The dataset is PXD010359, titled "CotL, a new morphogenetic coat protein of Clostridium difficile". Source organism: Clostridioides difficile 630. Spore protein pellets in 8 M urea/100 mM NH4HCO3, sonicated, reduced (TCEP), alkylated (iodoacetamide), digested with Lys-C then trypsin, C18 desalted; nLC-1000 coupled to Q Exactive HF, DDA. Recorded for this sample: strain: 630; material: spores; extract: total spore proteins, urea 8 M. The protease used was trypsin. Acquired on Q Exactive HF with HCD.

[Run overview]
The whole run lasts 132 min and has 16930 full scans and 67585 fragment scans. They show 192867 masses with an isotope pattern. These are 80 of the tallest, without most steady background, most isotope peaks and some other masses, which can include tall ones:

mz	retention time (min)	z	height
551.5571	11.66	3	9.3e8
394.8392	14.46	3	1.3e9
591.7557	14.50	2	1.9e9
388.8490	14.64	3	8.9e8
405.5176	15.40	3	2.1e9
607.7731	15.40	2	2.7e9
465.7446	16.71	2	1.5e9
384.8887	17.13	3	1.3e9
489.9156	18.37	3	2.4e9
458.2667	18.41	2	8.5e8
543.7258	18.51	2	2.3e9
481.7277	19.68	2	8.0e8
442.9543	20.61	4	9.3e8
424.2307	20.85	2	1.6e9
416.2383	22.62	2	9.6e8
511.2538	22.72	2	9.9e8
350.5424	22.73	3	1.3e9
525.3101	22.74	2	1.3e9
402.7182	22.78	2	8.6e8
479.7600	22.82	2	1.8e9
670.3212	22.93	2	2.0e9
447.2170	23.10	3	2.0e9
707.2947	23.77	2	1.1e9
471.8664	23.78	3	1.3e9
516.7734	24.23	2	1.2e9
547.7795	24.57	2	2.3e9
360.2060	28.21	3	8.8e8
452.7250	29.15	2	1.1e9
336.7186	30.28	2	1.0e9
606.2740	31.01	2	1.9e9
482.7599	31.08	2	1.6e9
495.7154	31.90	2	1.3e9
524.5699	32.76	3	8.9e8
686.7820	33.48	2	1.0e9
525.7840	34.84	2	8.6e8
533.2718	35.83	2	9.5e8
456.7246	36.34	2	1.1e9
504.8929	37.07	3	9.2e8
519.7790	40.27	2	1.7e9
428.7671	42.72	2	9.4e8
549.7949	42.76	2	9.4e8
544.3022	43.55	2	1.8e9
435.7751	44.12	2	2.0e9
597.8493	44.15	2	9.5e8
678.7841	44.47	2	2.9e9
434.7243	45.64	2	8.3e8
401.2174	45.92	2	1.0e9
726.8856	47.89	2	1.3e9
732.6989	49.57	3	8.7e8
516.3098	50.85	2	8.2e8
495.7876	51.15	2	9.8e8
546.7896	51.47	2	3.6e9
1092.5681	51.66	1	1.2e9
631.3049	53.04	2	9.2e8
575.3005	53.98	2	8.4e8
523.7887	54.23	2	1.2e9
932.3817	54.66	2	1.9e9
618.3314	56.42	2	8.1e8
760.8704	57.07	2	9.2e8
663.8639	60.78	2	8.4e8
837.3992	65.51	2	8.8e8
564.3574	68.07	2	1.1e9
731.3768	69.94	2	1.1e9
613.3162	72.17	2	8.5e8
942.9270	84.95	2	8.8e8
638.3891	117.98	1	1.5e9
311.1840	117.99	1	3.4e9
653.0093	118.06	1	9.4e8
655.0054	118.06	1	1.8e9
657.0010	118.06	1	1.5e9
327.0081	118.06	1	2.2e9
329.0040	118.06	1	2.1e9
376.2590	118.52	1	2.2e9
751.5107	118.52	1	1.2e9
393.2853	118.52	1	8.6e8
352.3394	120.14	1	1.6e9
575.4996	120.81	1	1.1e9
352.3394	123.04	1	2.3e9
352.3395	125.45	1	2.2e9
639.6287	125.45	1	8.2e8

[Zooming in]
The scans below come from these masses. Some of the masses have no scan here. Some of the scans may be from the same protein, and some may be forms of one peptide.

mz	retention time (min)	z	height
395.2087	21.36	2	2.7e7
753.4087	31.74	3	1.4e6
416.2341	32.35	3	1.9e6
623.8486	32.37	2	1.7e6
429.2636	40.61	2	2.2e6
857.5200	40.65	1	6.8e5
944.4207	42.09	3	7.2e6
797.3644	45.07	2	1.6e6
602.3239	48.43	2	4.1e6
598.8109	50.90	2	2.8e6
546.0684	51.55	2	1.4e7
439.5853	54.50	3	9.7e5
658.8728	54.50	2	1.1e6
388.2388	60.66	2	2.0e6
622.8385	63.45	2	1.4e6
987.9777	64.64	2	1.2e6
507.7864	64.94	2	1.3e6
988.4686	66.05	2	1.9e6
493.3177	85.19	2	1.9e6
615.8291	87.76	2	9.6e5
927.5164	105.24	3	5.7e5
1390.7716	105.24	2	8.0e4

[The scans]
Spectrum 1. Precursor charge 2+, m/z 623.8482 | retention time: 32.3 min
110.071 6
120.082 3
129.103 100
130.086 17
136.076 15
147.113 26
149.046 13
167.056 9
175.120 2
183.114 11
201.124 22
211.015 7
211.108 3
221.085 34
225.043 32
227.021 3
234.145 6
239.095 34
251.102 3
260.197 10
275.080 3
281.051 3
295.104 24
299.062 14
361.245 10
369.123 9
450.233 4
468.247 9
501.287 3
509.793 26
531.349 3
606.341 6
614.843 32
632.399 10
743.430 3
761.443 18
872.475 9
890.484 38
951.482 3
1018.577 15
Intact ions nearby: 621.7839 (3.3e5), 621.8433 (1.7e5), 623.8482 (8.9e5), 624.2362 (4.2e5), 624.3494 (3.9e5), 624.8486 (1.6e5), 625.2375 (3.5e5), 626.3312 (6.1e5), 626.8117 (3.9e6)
Assignments: y1-H2O (129.103), y1-NH3 (130.086), y1 (147.113), a2 (201.124), b2-H2O (211.108), y2 (260.197), y3 (361.245), b4-H2O (468.247), y9 2+ (509.793), y5 (531.349), prec-H2O 2+ (614.843), y6 (632.399), y7-H2O (743.430), y7 (761.443), y8-H2O (872.475), y8 (890.484), y9 (1018.577)
Putative peptide: EVKEETGLTLK - 99%

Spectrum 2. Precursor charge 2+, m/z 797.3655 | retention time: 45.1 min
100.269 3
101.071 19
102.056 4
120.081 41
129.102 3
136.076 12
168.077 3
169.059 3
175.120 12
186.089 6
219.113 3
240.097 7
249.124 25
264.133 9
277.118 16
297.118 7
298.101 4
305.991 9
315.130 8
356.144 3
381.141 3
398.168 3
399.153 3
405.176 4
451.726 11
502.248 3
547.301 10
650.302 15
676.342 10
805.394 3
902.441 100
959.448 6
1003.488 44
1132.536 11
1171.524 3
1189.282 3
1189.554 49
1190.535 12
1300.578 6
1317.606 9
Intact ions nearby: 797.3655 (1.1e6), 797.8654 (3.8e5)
Assignments: imm Q (101.071), imm E (102.056), imm F (120.081), y1 (175.120), int QG (186.089), a2 (249.124), b2 (277.118), int EQG-H2O (297.118), int EQG (315.130), int PEE (356.144), b3 (405.176), y7 2+ (451.726), y8 2+ (502.248), y4 (547.301), y11-H2O 2+ (650.302), y5 (676.342), y6 (805.394), y7 (902.441), y8 (1003.488), y9 (1132.536), y10-H2O (1171.524), y10 (1189.554), y11-NH3 (1300.578), y11 (1317.606)
Putative peptide: FEQGETPEEC[Carbamidomethyl]VIR - 99%

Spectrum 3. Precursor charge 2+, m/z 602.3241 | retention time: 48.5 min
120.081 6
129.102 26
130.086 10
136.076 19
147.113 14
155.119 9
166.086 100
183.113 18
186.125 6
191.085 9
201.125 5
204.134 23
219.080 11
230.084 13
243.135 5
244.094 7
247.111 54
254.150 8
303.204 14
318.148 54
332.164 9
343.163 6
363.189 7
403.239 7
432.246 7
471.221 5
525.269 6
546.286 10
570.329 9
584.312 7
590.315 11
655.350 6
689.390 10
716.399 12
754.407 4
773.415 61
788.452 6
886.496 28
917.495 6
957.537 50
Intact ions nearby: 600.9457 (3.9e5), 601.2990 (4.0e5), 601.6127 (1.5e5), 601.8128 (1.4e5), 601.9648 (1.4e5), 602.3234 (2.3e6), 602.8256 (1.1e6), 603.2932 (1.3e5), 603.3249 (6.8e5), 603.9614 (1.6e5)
Assignments: y1-H2O (129.102), y1-NH3 (130.086), y1 (147.113), b2-CH4SO (183.113), y2-H2O (186.125), int M[Oxidation]A-CO (191.085), y2 (204.134), int M[Oxidation]A (219.080), int NE (244.094), b2 (247.111), b3-CH4SO (254.150), y3 (303.204), b3 (318.148), int M[Oxidation]AL (332.164), int NEV (343.163), y4 (432.246), y5 (546.286), prec-CH4SO 2+ (570.329), y7 (716.399), y8 (773.415), y9 (886.496), y10 (957.537)
Putative peptide: VM[Oxidation]ALGGLNEVGK - 99%

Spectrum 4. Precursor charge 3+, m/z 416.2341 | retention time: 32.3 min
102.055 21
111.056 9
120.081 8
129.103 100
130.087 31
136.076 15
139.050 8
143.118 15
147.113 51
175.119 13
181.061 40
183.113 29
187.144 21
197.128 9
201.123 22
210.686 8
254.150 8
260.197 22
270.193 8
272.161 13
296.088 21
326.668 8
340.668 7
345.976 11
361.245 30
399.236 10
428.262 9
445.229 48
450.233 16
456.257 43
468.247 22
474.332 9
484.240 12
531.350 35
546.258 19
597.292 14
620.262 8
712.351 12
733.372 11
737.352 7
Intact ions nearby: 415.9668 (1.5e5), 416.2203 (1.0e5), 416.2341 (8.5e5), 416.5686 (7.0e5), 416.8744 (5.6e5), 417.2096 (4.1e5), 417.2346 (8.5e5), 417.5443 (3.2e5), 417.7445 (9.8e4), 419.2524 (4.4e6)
The same neutral mass as scan 1, at another charge and at about the same time. Shared peaks include scan 1's y1, y2, y3 and y5.
Assignments: a1 (102.055), y1-H2O (129.103), y1-NH3 (130.087), y1 (147.113), a2 (201.123), int TGL-H2O (254.150), y2 (260.197), int TGL (272.161), y3 (361.245), b4-H2O (468.247), y4 (474.332), y5 (531.350), b5-H2O (597.292)
Putative peptide: EVKEETGLTLK - 98%

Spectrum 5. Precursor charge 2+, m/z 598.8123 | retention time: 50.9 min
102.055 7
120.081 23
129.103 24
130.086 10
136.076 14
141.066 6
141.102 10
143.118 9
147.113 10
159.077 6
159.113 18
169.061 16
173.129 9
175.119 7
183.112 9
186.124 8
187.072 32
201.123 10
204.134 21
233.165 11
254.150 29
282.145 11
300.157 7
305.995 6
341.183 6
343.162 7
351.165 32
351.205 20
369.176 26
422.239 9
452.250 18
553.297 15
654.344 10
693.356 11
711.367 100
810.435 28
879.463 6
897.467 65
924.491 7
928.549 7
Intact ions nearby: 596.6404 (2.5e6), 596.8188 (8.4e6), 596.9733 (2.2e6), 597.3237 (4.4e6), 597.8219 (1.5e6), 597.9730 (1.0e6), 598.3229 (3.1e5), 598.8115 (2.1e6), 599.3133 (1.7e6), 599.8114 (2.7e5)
Assignments: a1 (102.055), imm F (120.081), y1-H2O (129.103), y1-NH3 (130.086), y1 (147.113), a2 (159.077), b2-H2O (169.061), int IS-CO (173.129), int IS-H2O (183.112), y2-H2O (186.124), b2 (187.072), int IS (201.123), y2 (204.134), b3-H2O (282.145), b3 (300.157), y3 (351.205), b4-H2O (369.176), y4 (452.250), y5 (553.297), y6 (654.344), y7-H2O (693.356), y7 (711.367), y8 (810.435), y9-H2O (879.463), y9 (897.467)
Putative peptide: EGISVGTTTFGK - 99%

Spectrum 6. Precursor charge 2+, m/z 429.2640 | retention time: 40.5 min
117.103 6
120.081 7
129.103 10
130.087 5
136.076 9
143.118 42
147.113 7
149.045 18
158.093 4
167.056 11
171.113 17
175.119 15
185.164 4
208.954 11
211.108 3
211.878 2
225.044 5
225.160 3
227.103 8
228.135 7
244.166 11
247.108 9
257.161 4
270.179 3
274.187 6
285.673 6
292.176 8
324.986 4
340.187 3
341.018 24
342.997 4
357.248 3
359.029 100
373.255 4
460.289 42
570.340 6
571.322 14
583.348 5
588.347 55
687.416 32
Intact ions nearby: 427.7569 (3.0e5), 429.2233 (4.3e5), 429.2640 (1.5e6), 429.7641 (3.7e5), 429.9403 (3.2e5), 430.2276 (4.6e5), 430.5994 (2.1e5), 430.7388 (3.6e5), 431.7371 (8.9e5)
Assignments: a2 (143.118), y1-NH3 (158.093), b2 (171.113), y1 (175.119), int VQ (228.135), y2-NH3 (257.161), b3 (270.179), y2 (274.187), y5-H2O 2+ (285.673), y3 (373.255), y4 (460.289), y5-H2O (570.340), y5-NH3 (571.322), y5 (588.347), y6 (687.416)
Putative peptide: GLVQSVVR - 99%

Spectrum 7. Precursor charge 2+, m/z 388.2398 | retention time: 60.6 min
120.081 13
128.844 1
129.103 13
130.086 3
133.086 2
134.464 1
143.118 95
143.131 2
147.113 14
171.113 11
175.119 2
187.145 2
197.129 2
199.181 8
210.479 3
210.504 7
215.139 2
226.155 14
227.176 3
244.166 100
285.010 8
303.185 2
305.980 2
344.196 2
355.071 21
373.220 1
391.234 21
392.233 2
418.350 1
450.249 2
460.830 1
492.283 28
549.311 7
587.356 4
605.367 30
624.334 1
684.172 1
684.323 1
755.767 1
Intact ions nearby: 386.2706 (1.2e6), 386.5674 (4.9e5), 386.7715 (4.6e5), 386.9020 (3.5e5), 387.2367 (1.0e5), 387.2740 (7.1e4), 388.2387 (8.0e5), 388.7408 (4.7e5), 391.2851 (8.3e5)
Assignments: imm F (120.081), y1-H2O (129.103), y1-NH3 (130.086), a2 (143.118), y1 (147.113), b2 (171.113), int IT-CO (187.145), int IT-H2O (197.129), int LI-CO (199.181), int IT (215.139), y2-H2O (226.155), int LI (227.176), y2 (244.166), y5 2+ (303.185), y3 (391.234), y4 (492.283), y5-H2O (587.356), y5 (605.367)
Putative peptide: GLITFPK - 99%

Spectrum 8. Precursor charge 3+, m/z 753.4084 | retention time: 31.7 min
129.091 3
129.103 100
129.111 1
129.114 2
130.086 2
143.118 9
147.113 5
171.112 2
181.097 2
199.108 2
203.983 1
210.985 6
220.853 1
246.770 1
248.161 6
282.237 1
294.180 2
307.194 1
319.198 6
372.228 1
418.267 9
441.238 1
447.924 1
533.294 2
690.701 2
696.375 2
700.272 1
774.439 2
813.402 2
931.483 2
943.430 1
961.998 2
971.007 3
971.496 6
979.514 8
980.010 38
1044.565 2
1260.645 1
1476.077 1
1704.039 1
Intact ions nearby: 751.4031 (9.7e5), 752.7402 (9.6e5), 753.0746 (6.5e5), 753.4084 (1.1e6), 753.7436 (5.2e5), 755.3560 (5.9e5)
Assignments: y1-H2O (129.103), y1-NH3 (130.086), a2 (143.118), y1 (147.113), b2 (171.112), y2 (248.161), y3 (319.198), y4 (418.267), int PTIE (441.238), y5 (533.294), y7 (774.439), y17 2+ (979.514), y17 2+ M+1 (980.010), y11 (1260.645)
Putative peptide: GIKPTIEEKDENKQLDVATK picked at isotope +2 - 90%

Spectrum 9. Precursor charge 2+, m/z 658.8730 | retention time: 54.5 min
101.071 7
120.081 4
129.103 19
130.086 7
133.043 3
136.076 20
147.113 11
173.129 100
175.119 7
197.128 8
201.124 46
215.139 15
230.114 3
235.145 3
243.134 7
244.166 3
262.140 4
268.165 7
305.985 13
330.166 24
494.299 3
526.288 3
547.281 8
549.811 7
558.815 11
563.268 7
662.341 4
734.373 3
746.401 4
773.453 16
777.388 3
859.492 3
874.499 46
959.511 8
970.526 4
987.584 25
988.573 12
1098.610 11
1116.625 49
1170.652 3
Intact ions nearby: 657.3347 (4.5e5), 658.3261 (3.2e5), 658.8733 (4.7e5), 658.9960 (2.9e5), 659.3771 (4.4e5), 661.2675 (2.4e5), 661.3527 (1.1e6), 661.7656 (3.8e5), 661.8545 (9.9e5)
Assignments: y1-H2O (129.103), y1-NH3 (130.086), y1 (147.113), a2 (173.129), int LT-H2O (197.128), b2 (201.124), int LT (215.139), int EL (243.134), y2 (262.140), b3 (330.166), y8 2+ (494.299), b5-H2O (526.288), y4 (547.281), y9-H2O 2+ (549.811), y9 2+ (558.815), y6 (773.453), y7 (874.499), y8 (987.584), y9-H2O (1098.610), y9 (1116.625)
Putative peptide: TVELTILREDK - 99%

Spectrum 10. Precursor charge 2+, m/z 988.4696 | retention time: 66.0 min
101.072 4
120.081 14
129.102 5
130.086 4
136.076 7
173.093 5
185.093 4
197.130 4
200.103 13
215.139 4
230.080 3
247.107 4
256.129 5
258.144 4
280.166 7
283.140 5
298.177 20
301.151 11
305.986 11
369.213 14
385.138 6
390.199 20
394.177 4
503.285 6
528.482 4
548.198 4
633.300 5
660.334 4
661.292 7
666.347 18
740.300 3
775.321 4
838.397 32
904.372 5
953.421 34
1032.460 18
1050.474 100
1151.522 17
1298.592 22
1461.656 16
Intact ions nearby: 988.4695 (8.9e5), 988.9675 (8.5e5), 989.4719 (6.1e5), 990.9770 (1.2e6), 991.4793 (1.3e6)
Assignments: imm Q (101.072), imm F (120.081), y1-H2O (129.102), y1-NH3 (130.086), imm Y (136.076), int TA (173.093), b2-H2O (197.130), int AQ (200.103), b2 (215.139), y2-H2O (258.144), int TAQ-H2O (283.140), b3-H2O (298.177), int TAQ (301.151), b4-H2O (369.213), int PN[Deamidated]GD (385.138), y3 (390.199), y4 (503.285), int PN[Deamidated]GDY (548.198), b6-H2O (660.334), y5 (666.347), y7 (838.397), y8 (953.421), y9-H2O (1032.460), y9 (1050.474), y10 (1151.522), y11 (1298.592), y12 (1461.656)
Putative peptide: LTTAQYFTPN[Deamidated]GDYINEK - 99%

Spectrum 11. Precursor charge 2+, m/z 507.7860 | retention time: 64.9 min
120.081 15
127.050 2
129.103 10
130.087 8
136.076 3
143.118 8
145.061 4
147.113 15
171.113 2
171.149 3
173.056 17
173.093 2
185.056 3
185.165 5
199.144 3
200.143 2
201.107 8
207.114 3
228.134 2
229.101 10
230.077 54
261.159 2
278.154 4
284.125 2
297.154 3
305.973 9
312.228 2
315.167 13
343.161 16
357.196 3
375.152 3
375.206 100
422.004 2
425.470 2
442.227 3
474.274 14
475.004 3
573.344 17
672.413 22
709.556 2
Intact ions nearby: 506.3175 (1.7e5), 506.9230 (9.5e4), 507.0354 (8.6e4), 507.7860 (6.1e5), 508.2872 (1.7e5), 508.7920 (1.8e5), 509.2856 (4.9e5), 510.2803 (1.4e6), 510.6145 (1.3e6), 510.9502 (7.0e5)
Assignments: y1-H2O (129.103), y1-NH3 (130.087), int GL-CO (143.118), a2 (145.061), y1 (147.113), int GL (171.113), int VV-CO (171.149), b2 (173.056), int VV (199.144), int PM-CO (201.107), int GGL (228.134), int PM (229.101), b3 (230.077), y2 (278.154), int LVV (312.228), a4 (315.167), b4 (343.161), y3-H2O (357.196), y3 (375.206), b5 (442.227), y4 (474.274), y5 (573.344), y6 (672.413)
Putative peptide: DGGLVVVPMK - 99%

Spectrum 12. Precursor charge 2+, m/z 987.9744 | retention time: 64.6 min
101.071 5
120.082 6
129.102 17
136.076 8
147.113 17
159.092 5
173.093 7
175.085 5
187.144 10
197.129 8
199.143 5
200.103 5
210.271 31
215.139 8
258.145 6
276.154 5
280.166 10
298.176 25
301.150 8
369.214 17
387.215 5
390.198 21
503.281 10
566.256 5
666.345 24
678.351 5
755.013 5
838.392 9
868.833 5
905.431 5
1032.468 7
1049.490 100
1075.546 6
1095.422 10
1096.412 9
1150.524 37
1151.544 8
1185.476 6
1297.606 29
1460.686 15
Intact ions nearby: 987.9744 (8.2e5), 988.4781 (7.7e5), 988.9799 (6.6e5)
Compared with scan 10, this peptide measures about 0.99 Da lighter. The peaks in common include that scan's b2, y3, y4, y5 and y7. Moved by the same mass: scan 10's y9 to 1049.490, y10 to 1150.524, y11 to 1297.606.
Assignments: imm Q (101.071), imm F (120.082), y1-H2O (129.102), imm Y (136.076), y1 (147.113), int TA (173.093), a2 (187.144), b2-H2O (197.129), int AQ (200.103), b2 (215.139), y2-H2O (258.145), y2 (276.154), b3-H2O (298.176), int TAQ (301.150), b4-H2O (369.214), y3 (390.198), y4 (503.281), y5 (666.345), b6 (678.351), y7 (838.392), y9-NH3 (1032.468), y9 (1049.490), y10 (1150.524), y11 (1297.606)
Putative peptide: LTTAQYFTPNGDYINEK - 99%

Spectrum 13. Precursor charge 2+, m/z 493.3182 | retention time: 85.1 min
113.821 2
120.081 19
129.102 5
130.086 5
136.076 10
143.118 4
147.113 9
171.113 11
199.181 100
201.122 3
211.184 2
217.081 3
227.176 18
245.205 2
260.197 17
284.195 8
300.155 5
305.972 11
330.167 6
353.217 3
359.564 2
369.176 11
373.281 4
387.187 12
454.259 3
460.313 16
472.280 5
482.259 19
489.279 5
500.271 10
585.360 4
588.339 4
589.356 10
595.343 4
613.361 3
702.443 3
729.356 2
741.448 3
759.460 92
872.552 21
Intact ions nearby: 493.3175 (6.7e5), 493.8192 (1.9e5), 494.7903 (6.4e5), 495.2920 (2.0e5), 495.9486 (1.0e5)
Assignments: y1-H2O (129.102), y1-NH3 (130.086), int LG-CO (143.118), y1 (147.113), int LG (171.113), a2 (199.181), int SI (201.122), int ES (217.081), b2 (227.176), y2 (260.197), b3 (284.195), int GLE (300.155), int LES (330.167), y3 (373.281), int GLES (387.187), y4 (460.313), a6 (585.360), y5 (589.356), b6-H2O (595.343), b6 (613.361), y6 (702.443), y7-H2O (741.448), y7 (759.460), y8 (872.552)
Putative peptide: LLGLESIIK - 99%

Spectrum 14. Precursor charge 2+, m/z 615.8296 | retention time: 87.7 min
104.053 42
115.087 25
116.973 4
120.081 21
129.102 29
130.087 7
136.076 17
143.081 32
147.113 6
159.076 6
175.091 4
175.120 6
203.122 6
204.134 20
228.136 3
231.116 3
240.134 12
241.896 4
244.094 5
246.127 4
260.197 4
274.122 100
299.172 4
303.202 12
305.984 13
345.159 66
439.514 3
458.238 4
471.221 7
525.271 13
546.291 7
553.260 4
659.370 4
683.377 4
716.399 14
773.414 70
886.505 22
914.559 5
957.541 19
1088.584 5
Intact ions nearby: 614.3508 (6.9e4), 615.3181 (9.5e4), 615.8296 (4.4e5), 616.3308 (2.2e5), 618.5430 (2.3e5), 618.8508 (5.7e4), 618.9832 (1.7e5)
Relative to scan 3, this peptide measures about 27.01 Da heavier. The peaks in common include scan 3's y1, y2, y3, y5, y7, y8, y9 and y10. Shifted by that mass: scan 3's b2 to 274.122, b3 to 345.159.
Assignments: imm M (104.053), a1 (115.087), y1-H2O (129.102), y1-NH3 (130.087), b1 (143.081), y1 (147.113), y2 (204.134), int LN (228.136), int NE (244.094), a2 (246.127), b2 (274.122), int ALGG (299.172), y3 (303.202), b3 (345.159), b4 (458.238), y5 (546.291), y6 (659.370), y7 (716.399), y8 (773.414), y9 (886.505), y10 (957.541), y11 (1088.584)
Putative peptide: [Carbamyl]-VMALGGLNEVGK - 85%

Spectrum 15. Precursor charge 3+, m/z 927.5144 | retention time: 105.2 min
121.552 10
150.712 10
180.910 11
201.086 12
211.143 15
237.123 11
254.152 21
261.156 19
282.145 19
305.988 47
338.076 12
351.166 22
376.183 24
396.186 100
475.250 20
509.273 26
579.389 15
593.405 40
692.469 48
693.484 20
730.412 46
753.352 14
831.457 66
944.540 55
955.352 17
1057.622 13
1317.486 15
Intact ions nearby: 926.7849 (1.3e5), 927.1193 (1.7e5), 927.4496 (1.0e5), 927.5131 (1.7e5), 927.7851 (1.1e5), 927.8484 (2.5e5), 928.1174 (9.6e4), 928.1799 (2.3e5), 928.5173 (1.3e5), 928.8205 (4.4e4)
Assignments: int AE (201.086), int LP (211.143), y2 (261.156), y3 (376.183), y4 (475.250), b6 (593.405), b7 (692.469), y7 (730.412), y8 (831.457), y9 (944.540), y10 (1057.622)
Putative peptide: LGLPIVVLTN[Deamidated]GESASAAEILTAAIVDNK - 90%

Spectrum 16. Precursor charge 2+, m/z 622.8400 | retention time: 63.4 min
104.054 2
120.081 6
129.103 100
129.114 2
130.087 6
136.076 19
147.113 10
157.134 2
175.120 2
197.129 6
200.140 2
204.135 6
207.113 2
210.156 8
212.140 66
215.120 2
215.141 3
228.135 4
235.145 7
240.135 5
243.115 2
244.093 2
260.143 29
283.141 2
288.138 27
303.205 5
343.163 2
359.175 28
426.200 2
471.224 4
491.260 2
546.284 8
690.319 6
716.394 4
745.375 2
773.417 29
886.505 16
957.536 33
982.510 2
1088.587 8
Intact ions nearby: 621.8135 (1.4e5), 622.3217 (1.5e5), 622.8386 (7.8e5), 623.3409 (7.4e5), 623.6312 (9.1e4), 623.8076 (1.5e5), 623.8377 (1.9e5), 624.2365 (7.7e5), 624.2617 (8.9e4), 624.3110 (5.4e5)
Relative to scan 14, this peptide measures about 14.02 Da heavier. Recurring here: scan 14's y2, y3, y5, y7, y8, y9, y10 and y11. Moved by the same mass: scan 14's b2 to 288.138, b3 to 359.175.
Assignments: imm M (104.054), a1 (129.103), y1-NH3 (130.087), y1 (147.113), int LN-CO (200.140), y2 (204.135), int LN (228.135), int NE (244.093), a2 (260.143), b2 (288.138), y3 (303.205), int NEV (343.163), b3 (359.175), y5 (546.284), y7 (716.394), y8 (773.417), y9 (886.505), y10 (957.536), y11 (1088.587)
Putative peptide: [Carbamidomethyl]-VMALGGLNEVGK - 85%

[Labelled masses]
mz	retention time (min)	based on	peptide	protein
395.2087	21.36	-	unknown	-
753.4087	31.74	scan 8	GIKPTIEEKDENKQLDVATK picked at isotope +2	Carboxy-terminal protease (Q180V3)
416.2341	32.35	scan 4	EVKEETGLTLK	Hydrolase, NUDIX family (Q189Q0)
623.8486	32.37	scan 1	EVKEETGLTLK	Hydrolase, NUDIX family (Q189Q0)
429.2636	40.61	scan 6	GLVQSVVR	Carboxy-terminal protease (Q180V3)
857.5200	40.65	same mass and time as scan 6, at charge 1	GLVQSVVR	Carboxy-terminal protease (Q180V3)
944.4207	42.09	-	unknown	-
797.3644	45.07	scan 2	FEQGETPEEC[Carbamidomethyl]VIR	Hydrolase, NUDIX family (Q189Q0)
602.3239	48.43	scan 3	VM[Oxidation]ALGGLNEVGK	rnj
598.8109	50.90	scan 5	EGISVGTTTFGK	Carboxy-terminal protease (Q180V3)
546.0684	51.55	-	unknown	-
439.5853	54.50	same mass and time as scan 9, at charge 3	TVELTILREDK	Carboxy-terminal protease (Q180V3)
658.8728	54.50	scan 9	TVELTILREDK	Carboxy-terminal protease (Q180V3)
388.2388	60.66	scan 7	GLITFPK	Hydrolase, NUDIX family (Q189Q0)
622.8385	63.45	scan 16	[Carbamidomethyl]-VMALGGLNEVGK	rnj
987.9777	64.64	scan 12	LTTAQYFTPNGDYINEK	Carboxy-terminal protease (Q180V3)
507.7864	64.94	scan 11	DGGLVVVPMK	Carboxy-terminal protease (Q180V3)
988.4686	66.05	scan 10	LTTAQYFTPN[Deamidated]GDYINEK	Carboxy-terminal protease (Q180V3)
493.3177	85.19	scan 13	LLGLESIIK	Carboxy-terminal protease (Q180V3)
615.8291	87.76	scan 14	[Carbamyl]-VMALGGLNEVGK	rnj
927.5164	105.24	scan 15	LGLPIVVLTN[Deamidated]GESASAAEILTAAIVDNK	Carboxy-terminal protease (Q180V3)
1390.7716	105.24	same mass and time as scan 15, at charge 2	LGLPIVVLTN[Deamidated]GESASAAEILTAAIVDNK	Carboxy-terminal protease (Q180V3)

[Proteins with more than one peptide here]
- Scans 1, 2, 4 and 7: 3 peptides of Hydrolase, NUDIX family (CD630_07050, Q189Q0). These scans cover residues 39-62 and 68-74 of its 158 residues.
- Scans 5, 6, 8, 9, 10, 11, 12, 13 and 15: 8 peptides of Carboxy-terminal protease (CD630_34550, Q180V3). These scans cover residues 52-60, 120-129, 171-181, 285-332 and 341-377 of its 385 residues.